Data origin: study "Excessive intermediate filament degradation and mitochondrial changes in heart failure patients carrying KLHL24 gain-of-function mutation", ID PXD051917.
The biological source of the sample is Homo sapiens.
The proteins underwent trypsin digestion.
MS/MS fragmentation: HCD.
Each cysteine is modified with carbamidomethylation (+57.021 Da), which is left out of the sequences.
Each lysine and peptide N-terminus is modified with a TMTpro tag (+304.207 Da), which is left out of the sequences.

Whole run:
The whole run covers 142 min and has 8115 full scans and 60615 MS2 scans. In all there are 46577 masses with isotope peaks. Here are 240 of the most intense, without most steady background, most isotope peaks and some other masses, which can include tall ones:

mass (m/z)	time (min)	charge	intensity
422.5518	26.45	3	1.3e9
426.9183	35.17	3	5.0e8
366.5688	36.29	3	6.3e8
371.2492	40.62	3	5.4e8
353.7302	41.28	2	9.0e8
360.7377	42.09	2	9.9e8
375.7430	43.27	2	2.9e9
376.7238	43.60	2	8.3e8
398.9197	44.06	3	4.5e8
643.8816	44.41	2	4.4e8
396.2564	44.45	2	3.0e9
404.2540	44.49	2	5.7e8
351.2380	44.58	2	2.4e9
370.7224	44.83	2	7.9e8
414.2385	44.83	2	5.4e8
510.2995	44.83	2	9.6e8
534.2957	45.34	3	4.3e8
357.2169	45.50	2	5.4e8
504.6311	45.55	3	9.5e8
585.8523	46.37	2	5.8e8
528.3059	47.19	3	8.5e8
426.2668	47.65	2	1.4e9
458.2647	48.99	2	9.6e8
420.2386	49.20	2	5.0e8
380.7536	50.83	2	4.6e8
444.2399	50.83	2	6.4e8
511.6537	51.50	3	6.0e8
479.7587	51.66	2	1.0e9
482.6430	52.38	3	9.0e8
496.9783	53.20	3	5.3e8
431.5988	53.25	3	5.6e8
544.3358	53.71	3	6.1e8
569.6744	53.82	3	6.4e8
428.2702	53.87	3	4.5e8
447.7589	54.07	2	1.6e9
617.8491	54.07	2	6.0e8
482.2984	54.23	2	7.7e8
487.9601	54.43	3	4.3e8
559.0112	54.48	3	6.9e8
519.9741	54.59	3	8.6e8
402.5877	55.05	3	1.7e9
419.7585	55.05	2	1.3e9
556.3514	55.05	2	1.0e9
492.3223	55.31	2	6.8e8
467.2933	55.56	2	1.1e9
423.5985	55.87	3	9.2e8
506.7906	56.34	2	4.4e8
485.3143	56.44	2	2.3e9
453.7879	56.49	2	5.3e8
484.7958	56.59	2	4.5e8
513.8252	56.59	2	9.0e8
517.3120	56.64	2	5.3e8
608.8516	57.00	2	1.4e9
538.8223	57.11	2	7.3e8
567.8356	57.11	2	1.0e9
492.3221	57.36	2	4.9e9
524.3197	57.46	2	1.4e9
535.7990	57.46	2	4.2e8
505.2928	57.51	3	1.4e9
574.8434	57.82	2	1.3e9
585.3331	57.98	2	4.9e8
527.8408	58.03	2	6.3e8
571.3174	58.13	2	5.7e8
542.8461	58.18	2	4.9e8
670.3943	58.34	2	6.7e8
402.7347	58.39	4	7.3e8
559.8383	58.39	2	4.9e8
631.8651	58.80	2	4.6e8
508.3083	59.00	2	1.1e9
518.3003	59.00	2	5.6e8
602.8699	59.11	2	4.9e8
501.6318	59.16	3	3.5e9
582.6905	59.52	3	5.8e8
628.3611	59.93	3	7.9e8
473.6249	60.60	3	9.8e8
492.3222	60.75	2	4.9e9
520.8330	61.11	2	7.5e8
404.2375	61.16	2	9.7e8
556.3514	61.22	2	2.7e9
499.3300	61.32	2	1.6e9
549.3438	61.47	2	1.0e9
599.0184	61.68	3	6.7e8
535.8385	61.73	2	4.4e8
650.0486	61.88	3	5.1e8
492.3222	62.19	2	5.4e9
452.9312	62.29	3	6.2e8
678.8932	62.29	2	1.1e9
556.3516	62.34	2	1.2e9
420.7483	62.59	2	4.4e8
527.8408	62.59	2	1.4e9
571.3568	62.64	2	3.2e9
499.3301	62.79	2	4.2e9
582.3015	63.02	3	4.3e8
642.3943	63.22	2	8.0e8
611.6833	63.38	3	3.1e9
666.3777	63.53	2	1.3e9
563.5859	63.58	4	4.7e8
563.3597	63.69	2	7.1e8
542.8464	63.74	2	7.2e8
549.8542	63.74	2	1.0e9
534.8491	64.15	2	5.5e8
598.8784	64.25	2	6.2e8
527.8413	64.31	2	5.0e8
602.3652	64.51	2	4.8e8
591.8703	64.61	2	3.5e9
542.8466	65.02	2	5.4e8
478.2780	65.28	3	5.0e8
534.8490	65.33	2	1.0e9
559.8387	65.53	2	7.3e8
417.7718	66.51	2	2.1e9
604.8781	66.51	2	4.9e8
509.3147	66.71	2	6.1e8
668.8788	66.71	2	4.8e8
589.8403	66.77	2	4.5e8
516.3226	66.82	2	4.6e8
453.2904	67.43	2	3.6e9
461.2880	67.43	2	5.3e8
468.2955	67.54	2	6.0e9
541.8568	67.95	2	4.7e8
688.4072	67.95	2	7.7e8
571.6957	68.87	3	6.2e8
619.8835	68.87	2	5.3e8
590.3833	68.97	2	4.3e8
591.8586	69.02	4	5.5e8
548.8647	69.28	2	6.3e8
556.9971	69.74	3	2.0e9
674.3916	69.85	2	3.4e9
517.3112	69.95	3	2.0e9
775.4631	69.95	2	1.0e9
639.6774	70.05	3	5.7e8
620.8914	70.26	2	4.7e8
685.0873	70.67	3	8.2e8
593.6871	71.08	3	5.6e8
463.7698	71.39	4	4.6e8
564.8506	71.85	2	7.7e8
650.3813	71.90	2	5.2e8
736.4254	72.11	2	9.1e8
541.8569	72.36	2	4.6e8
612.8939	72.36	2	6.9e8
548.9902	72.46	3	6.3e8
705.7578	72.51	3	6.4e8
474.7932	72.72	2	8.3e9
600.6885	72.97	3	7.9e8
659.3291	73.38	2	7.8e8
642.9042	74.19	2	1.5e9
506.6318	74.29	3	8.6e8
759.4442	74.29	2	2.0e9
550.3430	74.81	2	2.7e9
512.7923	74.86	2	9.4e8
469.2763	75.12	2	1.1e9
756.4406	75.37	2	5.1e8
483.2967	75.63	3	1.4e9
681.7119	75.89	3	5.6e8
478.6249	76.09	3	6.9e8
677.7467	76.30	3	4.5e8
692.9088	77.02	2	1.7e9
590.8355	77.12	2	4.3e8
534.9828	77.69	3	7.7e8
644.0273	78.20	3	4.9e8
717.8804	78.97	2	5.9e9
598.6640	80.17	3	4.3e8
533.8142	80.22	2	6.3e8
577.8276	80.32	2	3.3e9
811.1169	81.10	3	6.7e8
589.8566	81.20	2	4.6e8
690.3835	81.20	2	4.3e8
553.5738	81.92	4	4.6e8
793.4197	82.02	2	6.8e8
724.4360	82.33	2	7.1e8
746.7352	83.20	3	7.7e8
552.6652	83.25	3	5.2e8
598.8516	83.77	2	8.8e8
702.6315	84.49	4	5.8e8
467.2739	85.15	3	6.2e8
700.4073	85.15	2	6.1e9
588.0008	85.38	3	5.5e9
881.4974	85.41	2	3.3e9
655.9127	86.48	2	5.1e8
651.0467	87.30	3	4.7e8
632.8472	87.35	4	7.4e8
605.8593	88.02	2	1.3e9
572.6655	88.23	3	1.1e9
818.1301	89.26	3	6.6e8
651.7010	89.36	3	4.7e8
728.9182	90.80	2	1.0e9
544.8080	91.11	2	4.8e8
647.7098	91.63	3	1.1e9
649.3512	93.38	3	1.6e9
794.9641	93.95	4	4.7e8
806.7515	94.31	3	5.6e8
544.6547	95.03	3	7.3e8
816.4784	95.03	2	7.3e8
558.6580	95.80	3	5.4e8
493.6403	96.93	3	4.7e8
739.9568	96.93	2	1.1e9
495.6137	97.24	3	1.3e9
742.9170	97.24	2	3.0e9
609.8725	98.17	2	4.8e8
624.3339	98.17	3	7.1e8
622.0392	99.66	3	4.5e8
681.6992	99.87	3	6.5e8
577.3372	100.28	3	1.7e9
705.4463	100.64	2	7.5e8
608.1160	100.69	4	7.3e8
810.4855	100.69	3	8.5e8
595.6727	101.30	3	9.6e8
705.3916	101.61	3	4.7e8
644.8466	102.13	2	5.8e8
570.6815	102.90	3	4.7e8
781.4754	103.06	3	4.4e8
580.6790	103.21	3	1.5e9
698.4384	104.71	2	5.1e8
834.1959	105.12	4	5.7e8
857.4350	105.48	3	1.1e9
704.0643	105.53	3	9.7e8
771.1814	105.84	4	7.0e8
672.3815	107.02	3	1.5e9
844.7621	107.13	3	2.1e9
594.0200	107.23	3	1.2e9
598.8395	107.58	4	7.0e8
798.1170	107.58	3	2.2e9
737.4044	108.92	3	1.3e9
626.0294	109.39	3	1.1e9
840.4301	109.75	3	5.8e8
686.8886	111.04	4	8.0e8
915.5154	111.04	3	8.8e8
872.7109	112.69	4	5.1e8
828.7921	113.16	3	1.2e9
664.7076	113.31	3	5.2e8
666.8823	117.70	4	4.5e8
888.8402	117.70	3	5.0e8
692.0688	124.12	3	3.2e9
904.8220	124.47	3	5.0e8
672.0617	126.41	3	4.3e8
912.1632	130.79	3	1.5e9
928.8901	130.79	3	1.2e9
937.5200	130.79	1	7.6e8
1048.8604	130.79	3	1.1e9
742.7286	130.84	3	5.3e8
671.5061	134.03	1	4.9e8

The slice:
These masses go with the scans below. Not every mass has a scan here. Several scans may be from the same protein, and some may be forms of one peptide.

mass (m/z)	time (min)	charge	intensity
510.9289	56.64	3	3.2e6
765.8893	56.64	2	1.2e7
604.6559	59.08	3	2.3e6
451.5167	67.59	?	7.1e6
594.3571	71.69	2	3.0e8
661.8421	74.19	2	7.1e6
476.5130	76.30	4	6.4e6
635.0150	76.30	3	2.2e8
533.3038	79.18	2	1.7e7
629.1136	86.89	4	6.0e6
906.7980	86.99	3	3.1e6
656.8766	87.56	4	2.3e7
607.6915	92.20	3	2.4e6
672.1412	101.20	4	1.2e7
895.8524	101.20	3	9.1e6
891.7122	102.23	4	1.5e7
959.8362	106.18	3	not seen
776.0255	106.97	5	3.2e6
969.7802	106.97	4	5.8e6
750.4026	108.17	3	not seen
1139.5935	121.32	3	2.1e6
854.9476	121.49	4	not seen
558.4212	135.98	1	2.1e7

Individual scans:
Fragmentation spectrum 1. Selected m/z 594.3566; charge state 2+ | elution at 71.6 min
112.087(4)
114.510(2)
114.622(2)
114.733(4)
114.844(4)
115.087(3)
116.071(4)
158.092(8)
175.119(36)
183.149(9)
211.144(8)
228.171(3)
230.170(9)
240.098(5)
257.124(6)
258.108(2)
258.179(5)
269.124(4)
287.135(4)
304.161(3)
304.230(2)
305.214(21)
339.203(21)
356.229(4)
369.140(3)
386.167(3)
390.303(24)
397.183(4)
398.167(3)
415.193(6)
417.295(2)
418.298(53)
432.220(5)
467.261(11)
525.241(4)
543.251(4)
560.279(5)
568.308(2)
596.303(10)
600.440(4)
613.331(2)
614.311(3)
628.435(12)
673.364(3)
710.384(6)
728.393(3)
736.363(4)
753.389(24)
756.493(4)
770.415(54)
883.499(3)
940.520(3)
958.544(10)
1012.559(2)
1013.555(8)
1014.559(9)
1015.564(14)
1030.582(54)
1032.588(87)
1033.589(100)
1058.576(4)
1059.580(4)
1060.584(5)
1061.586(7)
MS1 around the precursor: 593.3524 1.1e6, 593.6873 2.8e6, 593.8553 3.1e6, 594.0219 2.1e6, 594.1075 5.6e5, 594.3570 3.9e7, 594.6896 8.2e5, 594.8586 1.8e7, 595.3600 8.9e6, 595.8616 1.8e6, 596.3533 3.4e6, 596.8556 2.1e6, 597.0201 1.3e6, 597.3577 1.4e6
Peptide: IPLQQER (0.95)
Annotated peaks:
mz,ion
770.415,y6
418.298,b1
175.119,y1
753.389,y6-NH3
390.303,a1
305.214,whole tag
339.203,internal PLQ
628.435,b3
467.261,internal PLQQ
596.303,internal PLQQE
158.092,y1-NH3
415.193,y3-NH3
432.220,y3
560.279,y4
112.087,Imm-R-NH3
756.493,b4
543.251,y4-NH3
287.135,y2-NH3
600.440,a3
386.167,internal QQE
304.161,y2
673.364,y5

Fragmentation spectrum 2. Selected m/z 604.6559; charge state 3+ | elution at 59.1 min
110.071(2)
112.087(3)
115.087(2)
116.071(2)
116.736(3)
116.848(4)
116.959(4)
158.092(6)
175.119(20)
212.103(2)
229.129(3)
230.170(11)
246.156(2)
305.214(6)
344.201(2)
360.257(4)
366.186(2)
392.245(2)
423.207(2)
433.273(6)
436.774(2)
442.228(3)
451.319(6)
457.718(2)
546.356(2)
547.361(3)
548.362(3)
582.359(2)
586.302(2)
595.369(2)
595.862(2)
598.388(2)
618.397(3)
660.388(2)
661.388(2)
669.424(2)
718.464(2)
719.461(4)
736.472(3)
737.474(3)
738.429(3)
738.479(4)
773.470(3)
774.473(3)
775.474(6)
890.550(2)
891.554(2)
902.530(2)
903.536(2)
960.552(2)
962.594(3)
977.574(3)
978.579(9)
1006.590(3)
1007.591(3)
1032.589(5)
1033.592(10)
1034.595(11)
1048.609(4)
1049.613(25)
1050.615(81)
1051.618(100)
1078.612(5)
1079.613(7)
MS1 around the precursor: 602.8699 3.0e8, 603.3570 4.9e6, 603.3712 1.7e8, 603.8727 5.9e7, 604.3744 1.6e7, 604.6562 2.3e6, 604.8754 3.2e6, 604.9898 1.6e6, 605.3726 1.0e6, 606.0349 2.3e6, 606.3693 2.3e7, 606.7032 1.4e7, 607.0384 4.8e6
Peptide: SHSDNSPNAFK (0.90)
Annotated peaks:
mz,ion
305.214,whole tag
451.319,y1
598.388,y2
669.424,y3
423.207,b5²⁺
110.071,Imm-H
366.186,b4²⁺
457.718,b6-H2O²⁺
392.245,b1

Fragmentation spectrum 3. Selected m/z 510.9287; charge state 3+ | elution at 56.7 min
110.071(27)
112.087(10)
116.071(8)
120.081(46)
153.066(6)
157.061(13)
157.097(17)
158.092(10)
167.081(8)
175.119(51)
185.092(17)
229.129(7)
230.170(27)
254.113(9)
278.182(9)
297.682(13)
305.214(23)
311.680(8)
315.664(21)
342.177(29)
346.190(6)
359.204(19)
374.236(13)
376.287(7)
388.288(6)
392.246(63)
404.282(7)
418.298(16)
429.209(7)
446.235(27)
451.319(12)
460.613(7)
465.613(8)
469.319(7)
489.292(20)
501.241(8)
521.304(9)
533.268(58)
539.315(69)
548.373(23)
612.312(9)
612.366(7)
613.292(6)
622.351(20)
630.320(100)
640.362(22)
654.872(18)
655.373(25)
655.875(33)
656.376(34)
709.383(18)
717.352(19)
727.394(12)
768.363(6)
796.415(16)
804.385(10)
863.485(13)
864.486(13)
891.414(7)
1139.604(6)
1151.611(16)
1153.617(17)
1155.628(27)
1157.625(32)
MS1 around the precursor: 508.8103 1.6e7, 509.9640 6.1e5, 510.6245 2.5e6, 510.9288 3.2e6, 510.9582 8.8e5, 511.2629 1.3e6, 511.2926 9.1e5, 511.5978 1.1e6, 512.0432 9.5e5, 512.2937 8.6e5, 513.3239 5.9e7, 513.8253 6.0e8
Peptide: SFTSSSPSSPSR (0.99)
Annotated peaks:
mz,ion
630.320,y6
539.315,b2
392.246,b1
533.268,y5
175.119,y1
120.081,Imm-F
342.177,y3-NH3
446.235,y4
305.214,whole tag
640.362,b3
315.664,y6²⁺
622.351,b3-H2O
717.352,y7
359.204,y3
709.383,b4-H2O
185.092,internal SP
157.097,internal SP-CO
796.415,b5-H2O
727.394,b4
158.092,y1-NH3
804.385,y8
112.087,Imm-R-NH3
521.304,b2-H2O
612.312,y6-H2O
167.081,internal SP-H2O
612.366,a3
429.209,y4-NH3
891.414,y9
613.292,y6-NH3

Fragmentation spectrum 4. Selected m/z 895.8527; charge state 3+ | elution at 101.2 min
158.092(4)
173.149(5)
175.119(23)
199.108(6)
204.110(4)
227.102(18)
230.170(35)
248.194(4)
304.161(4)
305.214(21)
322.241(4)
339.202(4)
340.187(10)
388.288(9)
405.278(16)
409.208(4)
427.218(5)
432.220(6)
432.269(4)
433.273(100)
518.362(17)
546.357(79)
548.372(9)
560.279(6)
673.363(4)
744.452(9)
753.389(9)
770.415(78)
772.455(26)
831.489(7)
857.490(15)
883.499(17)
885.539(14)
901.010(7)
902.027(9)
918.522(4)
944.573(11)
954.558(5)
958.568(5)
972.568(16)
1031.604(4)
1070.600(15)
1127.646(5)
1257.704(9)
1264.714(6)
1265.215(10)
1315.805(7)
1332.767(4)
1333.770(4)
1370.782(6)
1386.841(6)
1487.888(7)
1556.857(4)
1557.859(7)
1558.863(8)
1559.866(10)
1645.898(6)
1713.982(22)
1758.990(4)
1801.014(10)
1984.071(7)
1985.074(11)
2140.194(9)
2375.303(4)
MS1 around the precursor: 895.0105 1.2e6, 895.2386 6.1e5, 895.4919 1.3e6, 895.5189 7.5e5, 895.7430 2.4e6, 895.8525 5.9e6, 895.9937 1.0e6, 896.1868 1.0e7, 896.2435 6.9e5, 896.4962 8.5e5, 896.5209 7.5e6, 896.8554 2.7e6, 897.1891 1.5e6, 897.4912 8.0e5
Compared with scan 1, this peptide measures about 1497.84 Da heavier. Recurring here: scan 1's y1, y2, y3, y4, y5 and y6.
Peptide: QLPELSPETAKIPLQQER (0.99)
Annotated peaks:
mz,ion
433.273,b1
546.357,b2
770.415,y6
772.455,b4
175.119,y1
1713.982,y12
305.214,whole tag
227.102,internal PE
883.499,y7
518.362,a2
405.278,a1
972.568,b6
857.490,y12²⁺
1070.600,y16²⁺
885.539,b5
944.573,a6
340.187,internal LPE
1801.014,y13
902.027,b11²⁺
744.452,y10²⁺
753.389,y6-NH3
2140.194,y16
831.489,internal PETAK
1487.888,y10
1315.805,y8
901.010,y13²⁺
560.279,y4
1386.841,y9
199.108,internal PE-CO
432.220,y3
427.218,internal PELS
954.558,b6-H2O
958.568,b12²⁺
673.363,y5
339.202,internal PLQ
304.161,y2
158.092,y1-NH3

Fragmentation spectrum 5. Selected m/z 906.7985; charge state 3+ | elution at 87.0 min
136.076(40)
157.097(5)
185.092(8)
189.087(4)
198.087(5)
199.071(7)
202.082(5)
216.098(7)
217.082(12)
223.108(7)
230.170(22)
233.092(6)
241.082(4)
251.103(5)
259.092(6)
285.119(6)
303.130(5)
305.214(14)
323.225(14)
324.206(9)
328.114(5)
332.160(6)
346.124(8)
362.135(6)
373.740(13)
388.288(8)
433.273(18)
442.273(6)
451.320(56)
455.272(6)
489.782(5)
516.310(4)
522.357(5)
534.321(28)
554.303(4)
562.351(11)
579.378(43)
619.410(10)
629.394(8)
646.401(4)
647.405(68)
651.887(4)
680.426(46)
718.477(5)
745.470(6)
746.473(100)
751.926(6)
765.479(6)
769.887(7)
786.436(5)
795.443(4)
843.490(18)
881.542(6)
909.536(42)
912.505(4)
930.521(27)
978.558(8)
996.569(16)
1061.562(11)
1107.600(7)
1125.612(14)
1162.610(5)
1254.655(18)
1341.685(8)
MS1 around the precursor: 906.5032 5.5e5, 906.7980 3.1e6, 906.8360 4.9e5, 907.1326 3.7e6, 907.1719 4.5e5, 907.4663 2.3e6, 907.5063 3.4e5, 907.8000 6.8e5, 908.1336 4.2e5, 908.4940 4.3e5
Peptide: QTIVYSEESNTTMSYTQK (0.99)
Annotated peaks:
mz,ion
746.473,b4
647.405,b3
451.320,y1
680.426,y3
579.378,y2
909.536,b5
136.076,Imm-Y
534.321,b2
930.521,y5
433.273,b1
843.490,y4
1254.655,b8
996.569,b6
305.214,whole tag
1125.612,b7
217.082,internal SE
562.351,y2-NH3
1061.562,y6
619.410,a3
1341.685,b9
629.394,b3-H2O
978.558,b6-H2O
346.124,internal SEE
216.098,internal NT
199.071,internal SE-H2O
223.108,internal YS-CO
1107.600,b7-H2O
285.119,internal SNT-H2O
259.092,internal EE
233.092,internal YS-H2O
881.542,a5
1162.610,y7
251.103,internal YS
202.082,internal SN
303.130,internal SNT
198.087,internal NT-H2O
718.477,a4
328.114,internal SEE-H2O
189.087,internal SE-CO
912.505,y5-H2O
516.310,b2-H2O
241.082,internal EE-H2O

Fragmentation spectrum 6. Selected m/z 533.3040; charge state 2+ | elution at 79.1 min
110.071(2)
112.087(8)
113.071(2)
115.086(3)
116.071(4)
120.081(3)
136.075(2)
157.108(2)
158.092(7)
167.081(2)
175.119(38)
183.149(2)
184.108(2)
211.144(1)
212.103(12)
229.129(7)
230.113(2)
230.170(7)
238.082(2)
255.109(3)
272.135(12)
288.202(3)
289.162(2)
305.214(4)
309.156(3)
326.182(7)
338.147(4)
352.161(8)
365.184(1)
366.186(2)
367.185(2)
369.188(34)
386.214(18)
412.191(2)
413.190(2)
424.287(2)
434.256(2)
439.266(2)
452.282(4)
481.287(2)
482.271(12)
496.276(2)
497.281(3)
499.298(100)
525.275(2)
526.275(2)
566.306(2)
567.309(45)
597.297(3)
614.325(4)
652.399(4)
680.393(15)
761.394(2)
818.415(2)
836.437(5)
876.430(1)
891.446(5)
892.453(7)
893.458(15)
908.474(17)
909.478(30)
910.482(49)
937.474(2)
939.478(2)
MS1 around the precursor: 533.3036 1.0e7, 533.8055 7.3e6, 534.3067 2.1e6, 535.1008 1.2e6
Peptide: FDLPGGR (0.70) / none of these (0.30)
Annotated peaks:
mz,ion
499.298,y5
567.309,b2
175.119,y1
369.188,y4-NH3
386.214,y4
680.393,b3
212.103,internal PGG
272.135,y3-NH3
482.271,y5-NH3
112.087,Imm-R-NH3
158.092,y1-NH3
452.282,b1
614.325,y6
305.214,whole tag
652.399,a3
120.081,Imm-F
597.297,y6-NH3
424.287,a1
289.162,y3
157.108,y1-H2O
183.149,internal LP-CO
211.144,internal LP

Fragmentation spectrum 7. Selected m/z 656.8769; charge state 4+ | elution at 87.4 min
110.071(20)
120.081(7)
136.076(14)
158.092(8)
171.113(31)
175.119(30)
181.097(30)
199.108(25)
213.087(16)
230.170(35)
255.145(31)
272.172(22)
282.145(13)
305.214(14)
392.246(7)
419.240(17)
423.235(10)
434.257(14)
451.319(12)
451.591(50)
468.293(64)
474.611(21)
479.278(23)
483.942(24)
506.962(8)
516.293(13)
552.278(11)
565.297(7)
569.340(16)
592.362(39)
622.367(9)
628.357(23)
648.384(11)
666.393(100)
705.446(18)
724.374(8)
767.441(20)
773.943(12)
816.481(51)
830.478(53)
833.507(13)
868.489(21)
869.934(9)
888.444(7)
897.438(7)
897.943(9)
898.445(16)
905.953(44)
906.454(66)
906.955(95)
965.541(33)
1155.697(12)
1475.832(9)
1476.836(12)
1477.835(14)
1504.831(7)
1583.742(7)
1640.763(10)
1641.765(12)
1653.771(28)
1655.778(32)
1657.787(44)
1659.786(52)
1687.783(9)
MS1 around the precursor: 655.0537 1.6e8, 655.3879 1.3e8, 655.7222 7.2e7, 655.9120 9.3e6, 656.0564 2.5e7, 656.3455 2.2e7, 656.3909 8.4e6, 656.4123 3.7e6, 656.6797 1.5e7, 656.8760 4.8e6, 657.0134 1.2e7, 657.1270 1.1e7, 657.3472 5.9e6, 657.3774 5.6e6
Peptide: SSILQHERPPPLPTTPTPVPR (0.99)
Annotated peaks:
mz,ion
666.393,y6
468.293,y4
830.478,b12²⁺
816.481,b5-NH3
451.591,b9³⁺
592.362,b3
965.541,y9
255.145,y2-NH3
171.113,internal PT-CO
181.097,internal PT-H2O
175.119,y1
199.108,internal PT
483.942,b10³⁺
628.357,b8²⁺
479.278,b2
272.172,y2
868.489,y8
767.441,y7
110.071,Imm-H
705.446,b4
419.240,b8³⁺
569.340,y5
305.214,whole tag
516.293,b11³⁺
833.507,b5
773.943,b11²⁺
648.384,y6-H2O
158.092,y1-NH3
392.246,b1

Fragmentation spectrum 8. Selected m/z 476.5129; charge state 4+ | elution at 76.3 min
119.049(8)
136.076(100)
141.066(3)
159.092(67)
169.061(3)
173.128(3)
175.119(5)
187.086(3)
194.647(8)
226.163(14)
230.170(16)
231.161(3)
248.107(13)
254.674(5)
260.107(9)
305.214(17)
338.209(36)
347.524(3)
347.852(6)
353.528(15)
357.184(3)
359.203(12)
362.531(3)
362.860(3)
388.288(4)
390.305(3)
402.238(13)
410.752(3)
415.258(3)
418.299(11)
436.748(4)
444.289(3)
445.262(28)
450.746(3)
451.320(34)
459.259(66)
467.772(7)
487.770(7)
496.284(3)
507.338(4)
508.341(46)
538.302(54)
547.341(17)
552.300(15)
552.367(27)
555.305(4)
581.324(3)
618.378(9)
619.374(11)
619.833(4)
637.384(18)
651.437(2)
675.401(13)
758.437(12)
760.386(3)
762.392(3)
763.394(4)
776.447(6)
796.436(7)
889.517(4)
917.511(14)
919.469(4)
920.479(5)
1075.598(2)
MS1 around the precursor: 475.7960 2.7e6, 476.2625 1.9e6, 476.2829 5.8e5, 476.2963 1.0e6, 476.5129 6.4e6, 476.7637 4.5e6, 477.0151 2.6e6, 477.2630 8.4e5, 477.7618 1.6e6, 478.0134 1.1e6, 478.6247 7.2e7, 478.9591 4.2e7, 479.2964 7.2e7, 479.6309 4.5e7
Peptide: RVDQNWYEGK (0.99)
Annotated peaks:
mz,ion
136.076,Imm-Y
159.092,Imm-W
459.259,b5²⁺
508.341,y2
338.209,b3²⁺
451.320,y1
637.384,y3
305.214,whole tag
552.300,b6²⁺
226.163,y1²⁺
917.511,b5
402.238,b4²⁺
619.374,y3-H2O
254.674,y2²⁺
889.517,a5
450.746,b5-NH3²⁺
231.161,b1²⁺
Another precursor seems to contribute: LEAGTVTK/3 at m/z 476.30, with b2 547.341, y2 552.367, b3 618.378, y3 651.437, b4 675.401, b5 776.447

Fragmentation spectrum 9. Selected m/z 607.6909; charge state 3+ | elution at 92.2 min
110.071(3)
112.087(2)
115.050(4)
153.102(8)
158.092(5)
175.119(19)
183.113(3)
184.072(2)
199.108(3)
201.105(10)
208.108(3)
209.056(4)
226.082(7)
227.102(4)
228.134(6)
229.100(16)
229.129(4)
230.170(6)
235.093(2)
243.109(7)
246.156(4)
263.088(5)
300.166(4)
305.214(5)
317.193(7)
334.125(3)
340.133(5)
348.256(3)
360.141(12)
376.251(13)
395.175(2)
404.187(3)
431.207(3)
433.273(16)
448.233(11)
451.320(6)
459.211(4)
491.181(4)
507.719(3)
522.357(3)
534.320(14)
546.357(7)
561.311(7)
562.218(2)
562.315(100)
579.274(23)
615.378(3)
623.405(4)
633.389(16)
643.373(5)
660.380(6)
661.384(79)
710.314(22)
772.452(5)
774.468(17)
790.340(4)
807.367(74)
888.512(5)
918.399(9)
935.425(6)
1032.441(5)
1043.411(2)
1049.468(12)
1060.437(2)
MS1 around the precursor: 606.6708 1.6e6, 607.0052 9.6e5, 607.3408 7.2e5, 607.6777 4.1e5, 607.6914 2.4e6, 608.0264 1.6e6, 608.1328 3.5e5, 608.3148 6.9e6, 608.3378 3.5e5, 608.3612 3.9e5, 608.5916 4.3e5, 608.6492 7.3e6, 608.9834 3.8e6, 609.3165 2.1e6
Against scan 4, the neutral mass is about 864.49 Da lighter. Shared peaks include that scan's b1, b2 and b4. Shifted by that mass: that scan's y8 to 451.320 (y1 here), y9 to 522.357 (y2 here), y10 to 623.405 (y3 here).
Peptide: QLPELSPETAK (0.90)
Annotated peaks:
mz,ion
433.273,b1
546.357,b2
451.320,y1
772.452,b4
305.214,whole tag
623.405,y3
522.357,y2
Another precursor seems to contribute: AGEVINQPMMMAAR/3 at m/z 608.31, with y1 175.119, y2 246.156, y3 317.193, y4 448.233, b3 562.315, y5 579.274, b4 661.384, y6 710.314, b5 774.468, y7 807.367, b6 888.512, y8 935.425, y9 1049.468

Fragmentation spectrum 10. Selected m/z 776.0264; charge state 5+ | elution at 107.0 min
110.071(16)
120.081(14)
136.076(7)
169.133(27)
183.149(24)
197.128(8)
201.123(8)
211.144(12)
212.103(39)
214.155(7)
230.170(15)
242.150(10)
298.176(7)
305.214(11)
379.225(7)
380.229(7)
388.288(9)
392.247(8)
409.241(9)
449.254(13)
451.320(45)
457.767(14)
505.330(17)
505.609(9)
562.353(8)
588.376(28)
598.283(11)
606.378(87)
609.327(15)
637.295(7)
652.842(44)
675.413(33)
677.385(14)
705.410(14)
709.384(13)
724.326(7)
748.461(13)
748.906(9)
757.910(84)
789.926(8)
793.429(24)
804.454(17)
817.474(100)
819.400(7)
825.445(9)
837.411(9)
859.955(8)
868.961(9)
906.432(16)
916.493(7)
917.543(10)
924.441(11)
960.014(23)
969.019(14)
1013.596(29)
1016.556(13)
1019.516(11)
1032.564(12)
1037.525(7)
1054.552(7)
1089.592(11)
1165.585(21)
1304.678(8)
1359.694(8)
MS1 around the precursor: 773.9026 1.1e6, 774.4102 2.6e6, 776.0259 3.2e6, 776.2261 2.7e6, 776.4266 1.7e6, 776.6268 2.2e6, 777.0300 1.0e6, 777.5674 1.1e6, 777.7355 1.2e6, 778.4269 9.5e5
Peptide: SLTPNPVPETHTASLSIQIAPLSGQDLESHK (0.99)
Annotated peaks:
mz,ion
817.474,b5
606.378,b3
757.910,y11²⁺
451.320,y1
652.842,y9²⁺
212.103,internal PN
675.413,y3
1013.596,b7
588.376,y2
169.133,internal PV-CO
183.149,internal PL-CO
793.429,y12²⁺
960.014,b16-H2O²⁺
505.330,b2
804.454,y4
110.071,Imm-H
609.327,y8²⁺
969.019,b16²⁺
1016.556,b17-H2O²⁺
709.384,y10²⁺
1032.564,y6
211.144,internal PL
1089.592,b18²⁺
598.283,internal PLSGQD
305.214,whole tag
242.150,internal IQ
917.543,y5
868.961,b14²⁺
825.445,b13²⁺
505.609,y11³⁺
748.906,y11-H2O²⁺
201.123,internal SL
392.247,b1
859.955,b14-H2O²⁺
1304.678,y9
197.128,internal PV
789.926,b12²⁺
916.493,b15-H2O²⁺
298.176,internal PLS
637.295,internal PETHTA
214.155,internal IQ-CO

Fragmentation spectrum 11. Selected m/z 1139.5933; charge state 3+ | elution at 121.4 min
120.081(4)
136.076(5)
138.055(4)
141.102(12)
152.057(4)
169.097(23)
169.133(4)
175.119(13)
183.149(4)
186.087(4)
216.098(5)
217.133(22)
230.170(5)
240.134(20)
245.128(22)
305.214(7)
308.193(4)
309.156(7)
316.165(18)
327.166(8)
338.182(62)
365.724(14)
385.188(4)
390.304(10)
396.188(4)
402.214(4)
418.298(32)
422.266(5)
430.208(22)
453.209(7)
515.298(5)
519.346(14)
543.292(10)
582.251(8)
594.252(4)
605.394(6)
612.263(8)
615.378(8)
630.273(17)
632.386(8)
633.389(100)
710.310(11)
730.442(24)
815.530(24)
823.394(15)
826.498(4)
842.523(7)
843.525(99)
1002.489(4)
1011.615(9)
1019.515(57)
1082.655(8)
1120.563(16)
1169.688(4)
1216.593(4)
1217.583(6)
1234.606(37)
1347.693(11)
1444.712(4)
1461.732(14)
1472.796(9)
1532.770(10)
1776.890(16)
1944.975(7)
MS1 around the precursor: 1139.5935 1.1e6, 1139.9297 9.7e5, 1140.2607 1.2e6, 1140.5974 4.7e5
Peptide: ITNPLPAASSTDPAPFANINTPVLQEDYR (0.99)
Annotated peaks:
mz,ion
633.389,b3
843.525,b5
338.182,y2
1019.515,y8
1234.606,y10
418.298,b1
730.442,b4
815.530,a5
169.097,internal PA
430.208,internal PFAN
217.133,internal PF-CO
245.128,internal PF
240.134,internal PAA
316.165,internal APF
1120.563,y9
1776.890,y15
823.394,y6
519.346,b2
1461.732,y12
175.119,y1
141.102,internal PA-CO
1347.693,y11
710.310,y5
390.304,a1
543.292,internal PFANI
1532.770,y13
1472.796,b12
1011.615,b7
615.378,b3-H2O
1082.655,b8
582.251,y4
327.166,internal PAAS
305.214,whole tag
1944.975,y17
453.209,y3
605.394,a3
1217.583,y10-NH3
136.076,Imm-Y
216.098,internal TN
826.498,b5-NH3
120.081,Imm-F
1169.688,b9
1216.593,y10-H2O
1002.489,y8-NH3
186.087,internal AN
1444.712,y12-NH3

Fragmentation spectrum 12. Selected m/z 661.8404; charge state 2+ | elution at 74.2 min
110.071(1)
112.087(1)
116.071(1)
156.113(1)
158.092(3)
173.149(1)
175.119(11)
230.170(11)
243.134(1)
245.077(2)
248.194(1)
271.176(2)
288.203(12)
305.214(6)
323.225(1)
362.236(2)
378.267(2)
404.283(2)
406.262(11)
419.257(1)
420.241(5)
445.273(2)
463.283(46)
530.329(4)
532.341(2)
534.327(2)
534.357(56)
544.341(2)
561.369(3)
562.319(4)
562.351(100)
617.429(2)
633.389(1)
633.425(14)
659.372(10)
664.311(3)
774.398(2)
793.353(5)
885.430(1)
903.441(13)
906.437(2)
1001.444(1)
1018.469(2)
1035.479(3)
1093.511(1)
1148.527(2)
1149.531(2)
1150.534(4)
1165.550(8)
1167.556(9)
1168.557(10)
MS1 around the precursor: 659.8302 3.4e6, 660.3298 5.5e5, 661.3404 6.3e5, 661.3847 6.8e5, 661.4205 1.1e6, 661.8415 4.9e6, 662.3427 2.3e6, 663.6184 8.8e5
Peptide: N[Deamidated]EDELELR (0.99)
Annotated peaks:
mz,ion
903.441,y7
288.203,y2
175.119,y1
659.372,y5
305.214,whole tag
793.353,b4
420.241,b1
530.329,y4
664.311,b3
158.092,y1-NH3
1035.479,b6
774.398,y6
271.176,y2-NH3
906.437,b5
885.430,y7-H2O
112.087,Imm-R-NH3

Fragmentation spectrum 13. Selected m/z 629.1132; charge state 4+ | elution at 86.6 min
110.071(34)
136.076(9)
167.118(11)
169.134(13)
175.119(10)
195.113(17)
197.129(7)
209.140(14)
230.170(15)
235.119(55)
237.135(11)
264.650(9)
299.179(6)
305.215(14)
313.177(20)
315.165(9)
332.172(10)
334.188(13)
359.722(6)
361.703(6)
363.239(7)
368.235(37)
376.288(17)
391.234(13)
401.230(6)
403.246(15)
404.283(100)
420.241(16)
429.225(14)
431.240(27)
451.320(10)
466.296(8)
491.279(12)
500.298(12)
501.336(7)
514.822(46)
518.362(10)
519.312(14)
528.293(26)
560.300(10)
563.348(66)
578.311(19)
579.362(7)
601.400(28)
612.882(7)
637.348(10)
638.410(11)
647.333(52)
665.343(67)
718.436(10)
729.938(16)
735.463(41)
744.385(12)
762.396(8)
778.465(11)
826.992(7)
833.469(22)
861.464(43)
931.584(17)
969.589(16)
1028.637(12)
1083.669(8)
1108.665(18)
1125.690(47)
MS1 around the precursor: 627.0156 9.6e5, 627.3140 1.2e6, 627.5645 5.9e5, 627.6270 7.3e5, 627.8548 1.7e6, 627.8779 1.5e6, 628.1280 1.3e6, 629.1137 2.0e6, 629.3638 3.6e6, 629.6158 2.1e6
Peptide: DASSPVPPPHVPPPVPPLRPR (0.99)
Annotated peaks:
mz,ion
665.343,b4
563.348,y10²⁺
235.119,internal PH
647.333,b4-H2O
1125.690,y10
514.822,y9²⁺
861.464,b6
735.463,y6
368.235,y6²⁺
110.071,Imm-H
431.240,internal PPHV
528.293,internal PPPHV
833.469,a6
578.311,b3
1108.665,y10-NH3
931.584,y8
195.113,internal PP
420.241,b1
729.938,y13²⁺
209.140,internal HV-CO
305.215,whole tag
429.225,internal PPPH
519.312,y14³⁺
169.134,internal PV-CO
391.234,internal PVPP
334.188,internal PHV
1028.637,y9
491.279,b2
744.385,b5-H2O
778.465,y14²⁺
167.118,internal PP-CO
638.410,y5
237.135,internal HV
175.119,y1
560.300,b3-H2O
332.172,internal PPH
718.436,y6-NH3
637.348,a4
466.296,y8²⁺
762.396,b5
826.992,y15²⁺
612.882,y11²⁺
197.129,internal PV
359.722,y6-NH3²⁺

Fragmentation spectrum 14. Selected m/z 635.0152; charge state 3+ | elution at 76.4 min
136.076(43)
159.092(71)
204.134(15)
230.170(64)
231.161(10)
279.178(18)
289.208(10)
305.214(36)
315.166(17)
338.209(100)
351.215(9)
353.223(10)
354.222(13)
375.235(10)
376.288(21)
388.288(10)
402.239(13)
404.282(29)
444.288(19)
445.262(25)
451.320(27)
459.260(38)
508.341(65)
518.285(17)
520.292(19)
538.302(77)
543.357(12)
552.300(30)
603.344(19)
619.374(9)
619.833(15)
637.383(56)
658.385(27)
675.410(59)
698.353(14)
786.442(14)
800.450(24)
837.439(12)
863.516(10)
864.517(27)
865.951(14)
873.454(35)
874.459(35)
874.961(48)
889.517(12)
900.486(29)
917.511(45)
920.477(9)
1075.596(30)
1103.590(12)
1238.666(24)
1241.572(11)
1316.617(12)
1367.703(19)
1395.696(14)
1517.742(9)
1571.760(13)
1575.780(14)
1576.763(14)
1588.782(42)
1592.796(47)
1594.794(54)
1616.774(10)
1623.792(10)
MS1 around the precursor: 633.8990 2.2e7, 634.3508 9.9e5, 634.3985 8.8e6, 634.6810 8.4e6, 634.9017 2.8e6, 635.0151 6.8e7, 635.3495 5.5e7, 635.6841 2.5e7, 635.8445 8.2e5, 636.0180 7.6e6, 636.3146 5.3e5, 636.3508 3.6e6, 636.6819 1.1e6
The same neutral mass as scan 8, in a different charge state and at about the same time. Recurring here: scan 8's b3²⁺, b4²⁺, b5, b5²⁺, b6²⁺, y1, y2 and y3.
Peptide: RVDQNWYEGK (0.99)
Annotated peaks:
mz,ion
338.209,b3²⁺
159.092,Imm-W
508.341,y2
675.410,b3
637.383,y3
917.511,b5
136.076,Imm-Y
459.260,b5²⁺
305.214,whole tag
552.300,b6²⁺
1075.596,a6
900.486,b5-NH3
451.320,y1
658.385,b3-NH3
800.450,y4
1367.703,a8
1395.696,b8
698.353,b8²⁺
786.442,b4-NH3
402.239,b4²⁺
889.517,a5
1103.590,b6
543.357,b2-NH3
231.161,b1²⁺
619.374,y3-H2O

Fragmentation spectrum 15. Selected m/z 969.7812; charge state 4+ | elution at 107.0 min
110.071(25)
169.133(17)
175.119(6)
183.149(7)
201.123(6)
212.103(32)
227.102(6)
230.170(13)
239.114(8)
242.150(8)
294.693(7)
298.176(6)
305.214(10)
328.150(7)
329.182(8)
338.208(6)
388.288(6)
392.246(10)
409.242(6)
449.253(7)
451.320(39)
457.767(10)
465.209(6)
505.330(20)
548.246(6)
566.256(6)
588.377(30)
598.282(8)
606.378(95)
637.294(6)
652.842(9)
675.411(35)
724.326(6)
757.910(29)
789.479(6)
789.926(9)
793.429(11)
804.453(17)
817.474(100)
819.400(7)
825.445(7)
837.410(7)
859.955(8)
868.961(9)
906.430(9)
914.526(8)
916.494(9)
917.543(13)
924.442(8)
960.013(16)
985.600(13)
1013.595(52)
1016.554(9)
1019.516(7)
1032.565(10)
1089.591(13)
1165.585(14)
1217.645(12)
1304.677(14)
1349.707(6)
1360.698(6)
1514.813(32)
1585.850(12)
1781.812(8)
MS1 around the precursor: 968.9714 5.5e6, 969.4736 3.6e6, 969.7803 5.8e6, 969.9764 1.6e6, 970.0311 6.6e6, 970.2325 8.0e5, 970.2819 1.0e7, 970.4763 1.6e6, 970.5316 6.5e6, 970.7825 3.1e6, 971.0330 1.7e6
Same neutral mass as scan 10, in a different charge state and at about the same time. Shared peaks include that scan's y3, y4, y5, y6, y9, y9²⁺, y11²⁺ and y12²⁺.
Peptide: SLTPNPVPETHTASLSIQIAPLSGQDLESHK (0.99)
Annotated peaks:
mz,ion
817.474,b5
606.378,b3
1013.595,b7
451.320,y1
675.411,y3
1514.813,y11
212.103,internal PN
588.377,y2
757.910,y11²⁺
110.071,Imm-H
505.330,b2
804.453,y4
960.013,b16-H2O²⁺
1304.677,y9
985.600,a7
1089.591,b18²⁺
917.543,y5
1217.645,y8
1585.850,y12
793.429,y12²⁺
392.246,b1
1032.565,y6
305.214,whole tag
652.842,y9²⁺
1016.554,b17-H2O²⁺
789.926,b12²⁺
916.494,b15-H2O²⁺
868.961,b14²⁺
859.955,b14-H2O²⁺
598.282,internal PLSGQD
242.150,internal IQ
239.114,internal TH
914.526,b6
329.182,internal SIQ
294.693,y2²⁺
825.445,b13²⁺
328.150,internal PET
201.123,internal SL
338.208,y3²⁺
298.176,internal PLS
789.479,a5
637.294,internal PETHTA
465.209,internal PETH
566.256,internal PETHT
227.102,internal PE

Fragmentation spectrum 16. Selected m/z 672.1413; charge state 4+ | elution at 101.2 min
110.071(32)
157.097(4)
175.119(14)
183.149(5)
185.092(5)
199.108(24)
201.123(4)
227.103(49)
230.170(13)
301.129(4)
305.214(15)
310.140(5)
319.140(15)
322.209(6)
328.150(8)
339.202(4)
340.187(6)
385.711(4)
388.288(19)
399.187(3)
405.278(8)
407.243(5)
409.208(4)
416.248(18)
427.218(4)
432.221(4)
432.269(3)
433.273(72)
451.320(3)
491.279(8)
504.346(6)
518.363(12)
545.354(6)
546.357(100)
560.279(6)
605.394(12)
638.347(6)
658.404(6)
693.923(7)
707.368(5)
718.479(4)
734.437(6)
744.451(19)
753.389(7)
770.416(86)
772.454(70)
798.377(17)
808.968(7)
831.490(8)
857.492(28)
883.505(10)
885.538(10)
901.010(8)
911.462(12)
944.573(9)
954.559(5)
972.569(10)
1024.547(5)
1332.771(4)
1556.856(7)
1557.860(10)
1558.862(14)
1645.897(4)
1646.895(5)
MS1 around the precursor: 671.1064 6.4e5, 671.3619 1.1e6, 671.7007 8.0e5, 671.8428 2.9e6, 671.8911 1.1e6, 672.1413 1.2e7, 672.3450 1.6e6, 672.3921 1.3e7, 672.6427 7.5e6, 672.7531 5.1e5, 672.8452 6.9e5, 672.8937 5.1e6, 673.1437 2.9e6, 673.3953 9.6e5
The same neutral mass as scan 4, at another charge and at about the same time. Recurring here: scan 4's y1, y3, y4, y6, y7, y10²⁺, y12²⁺ and y13²⁺.
Peptide: QLPELSPETAKIPLQQER (0.99)
Annotated peaks:
mz,ion
546.357,b2
770.416,y6
433.273,b1
772.454,b4
227.103,internal PE
857.492,y12²⁺
199.108,internal PE-CO
744.451,y10²⁺
305.214,whole tag
175.119,y1
605.394,internal TAK
518.363,a2
972.569,b6
883.505,y7
885.538,b5
944.573,a6
901.010,y13²⁺
405.278,a1
831.490,internal PETAK
328.150,internal PET
808.968,y11²⁺
753.389,y6-NH3
693.923,y9²⁺
658.404,y8²⁺
560.279,y4
340.187,internal LPE
504.346,internal AK
734.437,internal ETAK
310.140,internal PET-H2O
185.092,internal SP
954.559,b6-H2O
432.221,y3
201.123,internal LS
427.218,internal PELS
385.711,y6²⁺
339.202,internal PLQ
718.479,internal TAKI
157.097,internal SP-CO
399.187,internal PETA

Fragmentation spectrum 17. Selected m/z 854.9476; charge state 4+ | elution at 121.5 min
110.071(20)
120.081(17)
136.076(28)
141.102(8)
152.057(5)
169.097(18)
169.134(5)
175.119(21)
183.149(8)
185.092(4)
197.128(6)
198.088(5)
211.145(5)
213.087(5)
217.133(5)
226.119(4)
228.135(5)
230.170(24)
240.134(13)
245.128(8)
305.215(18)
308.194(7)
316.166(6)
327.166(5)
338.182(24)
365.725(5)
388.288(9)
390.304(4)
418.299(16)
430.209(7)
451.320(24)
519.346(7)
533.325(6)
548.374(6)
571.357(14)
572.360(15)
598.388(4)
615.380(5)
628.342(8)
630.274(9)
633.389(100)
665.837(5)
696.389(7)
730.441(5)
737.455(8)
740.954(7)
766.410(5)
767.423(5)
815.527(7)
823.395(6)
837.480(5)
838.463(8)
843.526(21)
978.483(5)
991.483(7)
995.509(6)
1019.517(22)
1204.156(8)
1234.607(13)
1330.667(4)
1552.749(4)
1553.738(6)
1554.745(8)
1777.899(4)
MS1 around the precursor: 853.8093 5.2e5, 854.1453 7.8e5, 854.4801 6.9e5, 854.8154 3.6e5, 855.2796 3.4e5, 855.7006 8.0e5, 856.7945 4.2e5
Same neutral mass as scan 11, in a different charge state and at about the same time. Recurring here: that scan's b3, b4, b5, y1, y2, y6, y8 and y10.
Peptide: ITNPLPAASSTDPAPFANINTPVLQEDYR (0.90)
Annotated peaks:
mz,ion
633.389,b3
136.076,Imm-Y
338.182,y2
1019.517,y8
175.119,y1
843.526,b5
305.215,whole tag
169.097,internal PA
120.081,Imm-F
418.299,b1
1234.607,y10
240.134,internal PAA
141.102,internal PA-CO
183.149,internal PL-CO
245.128,internal PF
519.346,b2
430.209,internal PFAN
815.527,a5
316.166,internal APF
197.128,internal PV
823.395,y6
217.133,internal PF-CO
665.837,y11-NH3²⁺
169.134,internal PV-CO
730.441,b4
327.166,internal PAAS
213.087,internal DP
211.145,internal PL
228.135,internal NI
615.380,b3-H2O
1330.667,y11-NH3
185.092,internal DP-CO
390.304,a1

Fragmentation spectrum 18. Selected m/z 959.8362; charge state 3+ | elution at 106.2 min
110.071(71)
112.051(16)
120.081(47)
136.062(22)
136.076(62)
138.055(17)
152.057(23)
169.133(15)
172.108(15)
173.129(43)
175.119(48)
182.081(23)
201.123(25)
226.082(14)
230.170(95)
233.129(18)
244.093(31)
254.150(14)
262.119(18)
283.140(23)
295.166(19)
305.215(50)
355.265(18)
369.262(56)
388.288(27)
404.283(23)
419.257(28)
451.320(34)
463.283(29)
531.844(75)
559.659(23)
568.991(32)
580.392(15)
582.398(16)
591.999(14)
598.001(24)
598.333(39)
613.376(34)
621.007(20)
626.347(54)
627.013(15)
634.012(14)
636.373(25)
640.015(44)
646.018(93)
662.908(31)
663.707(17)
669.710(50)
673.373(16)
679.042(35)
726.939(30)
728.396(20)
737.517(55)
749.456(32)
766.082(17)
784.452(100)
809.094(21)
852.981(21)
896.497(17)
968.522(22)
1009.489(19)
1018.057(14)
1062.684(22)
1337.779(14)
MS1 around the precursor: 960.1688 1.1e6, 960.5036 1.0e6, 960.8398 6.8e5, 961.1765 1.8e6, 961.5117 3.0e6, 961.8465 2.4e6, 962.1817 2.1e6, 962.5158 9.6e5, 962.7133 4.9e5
Peptide: KPLDYVQDHSSGVFNEASLY (0.99)
Annotated peaks:
mz,ion
784.452,b8²⁺
531.844,b4²⁺
110.071,Imm-H
136.076,Imm-Y
369.262,b1²⁺
737.517,b1
305.215,whole tag
120.081,Imm-F
613.376,b5²⁺
662.908,b6²⁺
726.939,b7²⁺
182.081,y1
1062.684,b4
968.522,b12²⁺
852.981,b9²⁺
295.166,y2
896.497,b10²⁺
1018.057,b13²⁺

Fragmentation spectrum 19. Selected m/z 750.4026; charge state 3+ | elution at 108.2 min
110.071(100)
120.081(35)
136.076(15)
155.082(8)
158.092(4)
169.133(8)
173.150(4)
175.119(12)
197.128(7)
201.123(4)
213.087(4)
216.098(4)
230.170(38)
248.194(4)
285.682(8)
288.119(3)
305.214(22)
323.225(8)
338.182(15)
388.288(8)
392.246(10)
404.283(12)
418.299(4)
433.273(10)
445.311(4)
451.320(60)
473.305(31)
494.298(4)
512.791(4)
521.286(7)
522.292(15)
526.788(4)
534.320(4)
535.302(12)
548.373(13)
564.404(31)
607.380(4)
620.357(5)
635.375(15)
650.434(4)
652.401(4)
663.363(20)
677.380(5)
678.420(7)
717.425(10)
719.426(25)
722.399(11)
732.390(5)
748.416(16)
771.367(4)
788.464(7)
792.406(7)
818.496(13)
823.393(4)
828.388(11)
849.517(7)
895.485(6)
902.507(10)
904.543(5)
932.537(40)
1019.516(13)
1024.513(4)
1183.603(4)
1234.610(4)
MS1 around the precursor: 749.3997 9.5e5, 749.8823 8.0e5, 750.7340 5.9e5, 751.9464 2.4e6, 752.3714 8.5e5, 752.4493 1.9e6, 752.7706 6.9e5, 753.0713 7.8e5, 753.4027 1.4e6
Compared with scan 11, this peptide measures about 1167.57 Da lighter. Shared peaks include scan 11's y1, y2, y6, y8 and y10.
Peptide: PAPFANINTPVLQEDYR (0.99)
Annotated peaks:
mz,ion
120.081,Imm-F
473.305,b2
305.214,whole tag
136.076,Imm-Y
338.182,y2
1019.516,y8
175.119,y1
717.425,b4
902.507,b6
788.464,b5
823.393,y6
158.092,y1-NH3
1234.610,y10
445.311,a2

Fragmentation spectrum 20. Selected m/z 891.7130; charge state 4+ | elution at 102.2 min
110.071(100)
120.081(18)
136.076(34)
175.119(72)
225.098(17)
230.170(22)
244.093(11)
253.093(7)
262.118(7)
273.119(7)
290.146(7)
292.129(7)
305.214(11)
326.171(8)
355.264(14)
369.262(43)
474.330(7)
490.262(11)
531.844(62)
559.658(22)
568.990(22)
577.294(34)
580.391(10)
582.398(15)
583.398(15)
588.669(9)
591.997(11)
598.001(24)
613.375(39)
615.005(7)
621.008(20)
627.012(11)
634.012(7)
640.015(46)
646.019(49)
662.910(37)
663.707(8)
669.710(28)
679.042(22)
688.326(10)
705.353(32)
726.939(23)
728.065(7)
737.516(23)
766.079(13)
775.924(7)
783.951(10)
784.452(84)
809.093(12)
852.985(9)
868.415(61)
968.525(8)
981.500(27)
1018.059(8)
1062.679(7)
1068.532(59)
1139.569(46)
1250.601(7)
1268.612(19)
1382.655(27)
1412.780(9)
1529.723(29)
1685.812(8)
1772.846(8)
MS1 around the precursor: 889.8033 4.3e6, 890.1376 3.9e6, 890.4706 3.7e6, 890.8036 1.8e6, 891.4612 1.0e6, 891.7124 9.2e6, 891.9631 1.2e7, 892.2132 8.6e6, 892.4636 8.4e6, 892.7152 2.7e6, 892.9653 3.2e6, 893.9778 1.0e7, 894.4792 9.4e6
Compared with scan 18, this peptide measures about 686.34 Da heavier. Shared peaks include scan 18's b4²⁺, b5²⁺, b6²⁺, b7²⁺, b8²⁺, b9²⁺, b12²⁺ and b13²⁺. Shifted by that mass: that scan's y1 to 868.415 (y7 here), y2 to 981.500 (y8 here).
Peptide: KPLDYVQDHSSGVFNEASLYQSSIDR (0.99)
Annotated peaks:
mz,ion
110.071,Imm-H
784.452,b8²⁺
175.119,y1
531.844,b4²⁺
868.415,y7
1068.532,y9
646.019,b12³⁺
1139.569,y10
369.262,b1²⁺
613.375,b5²⁺
662.910,b6²⁺
136.076,Imm-Y
577.294,y5
705.353,y6
1529.723,y13
1382.655,y12
981.500,y8
598.001,b10³⁺
726.939,b7²⁺
737.516,b1
679.042,b13³⁺
568.990,b9³⁺
1268.612,y11
120.081,Imm-F
225.098,internal HS
766.079,b15³⁺
809.093,b16³⁺
244.093,internal QD
490.262,y4
627.012,b11³⁺
305.214,whole tag
688.326,y6-NH3
852.985,b9²⁺
1018.059,b13²⁺
1772.846,y16
968.525,b12²⁺
326.171,internal PLD
1685.812,y15
292.129,internal YQ
728.065,b14³⁺
253.093,internal DH
273.119,y2-NH3
262.118,internal FN
290.146,y2
1062.679,b4
474.330,b3²⁺
1250.601,y11-H2O

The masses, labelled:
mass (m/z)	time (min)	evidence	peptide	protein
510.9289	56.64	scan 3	SFTSSSPSSPSR	SORBS2 (or a close relative)
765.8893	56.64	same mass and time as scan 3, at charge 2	SFTSSSPSSPSR	SORBS2 (or a close relative)
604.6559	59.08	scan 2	SHSDNSPNAFK	SORBS2 (or a close relative)
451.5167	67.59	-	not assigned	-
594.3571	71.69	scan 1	IPLQQER	SORBS2
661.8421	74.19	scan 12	N[Deamidated]EDELELR	SORBS2 (or a close relative)
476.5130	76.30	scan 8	RVDQNWYEGK	SORBS2 (or a close relative)
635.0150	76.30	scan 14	RVDQNWYEGK	SORBS2 (or a close relative)
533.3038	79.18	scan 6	FDLPGGR (uncertain)	-
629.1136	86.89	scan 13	DASSPVPPPHVPPPVPPLRPR	SORBS2 (or a close relative)
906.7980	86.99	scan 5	QTIVYSEESNTTMSYTQK	SORBS2
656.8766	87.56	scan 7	SSILQHERPPPLPTTPTPVPR	SORBS2 (or a close relative)
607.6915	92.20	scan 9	QLPELSPETAK	SORBS2
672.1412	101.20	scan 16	QLPELSPETAKIPLQQER	SORBS2
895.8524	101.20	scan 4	QLPELSPETAKIPLQQER	SORBS2
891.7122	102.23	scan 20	KPLDYVQDHSSGVFNEASLYQSSIDR	SORBS2 (or a close relative)
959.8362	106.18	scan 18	KPLDYVQDHSSGVFNEASLY	SORBS2 (or a close relative)
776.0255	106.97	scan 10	SLTPNPVPETHTASLSIQIAPLSGQDLESHK	SORBS2
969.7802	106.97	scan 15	SLTPNPVPETHTASLSIQIAPLSGQDLESHK	SORBS2
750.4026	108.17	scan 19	PAPFANINTPVLQEDYR	SORBS2
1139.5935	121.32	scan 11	ITNPLPAASSTDPAPFANINTPVLQEDYR	SORBS2
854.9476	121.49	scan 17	ITNPLPAASSTDPAPFANINTPVLQEDYR	SORBS2
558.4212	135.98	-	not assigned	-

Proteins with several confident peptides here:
- Scans 1, 2, 3, 4, 5, 7, 8, 9, 10, 11, 12, 13, 14, 15, 16, 17, 18, 19 and 20: 15 peptides of Isoform 10 of Sorbin and SH3 domain-containing protein 2 (SORBS2, O94875-10). These scans cover residues 9-55, 100-148, 331-362, 399-419, 464-489, 545-556, 694-703 and 780-787 of its 824 residues. 8 of the peptides could also come from a close relative.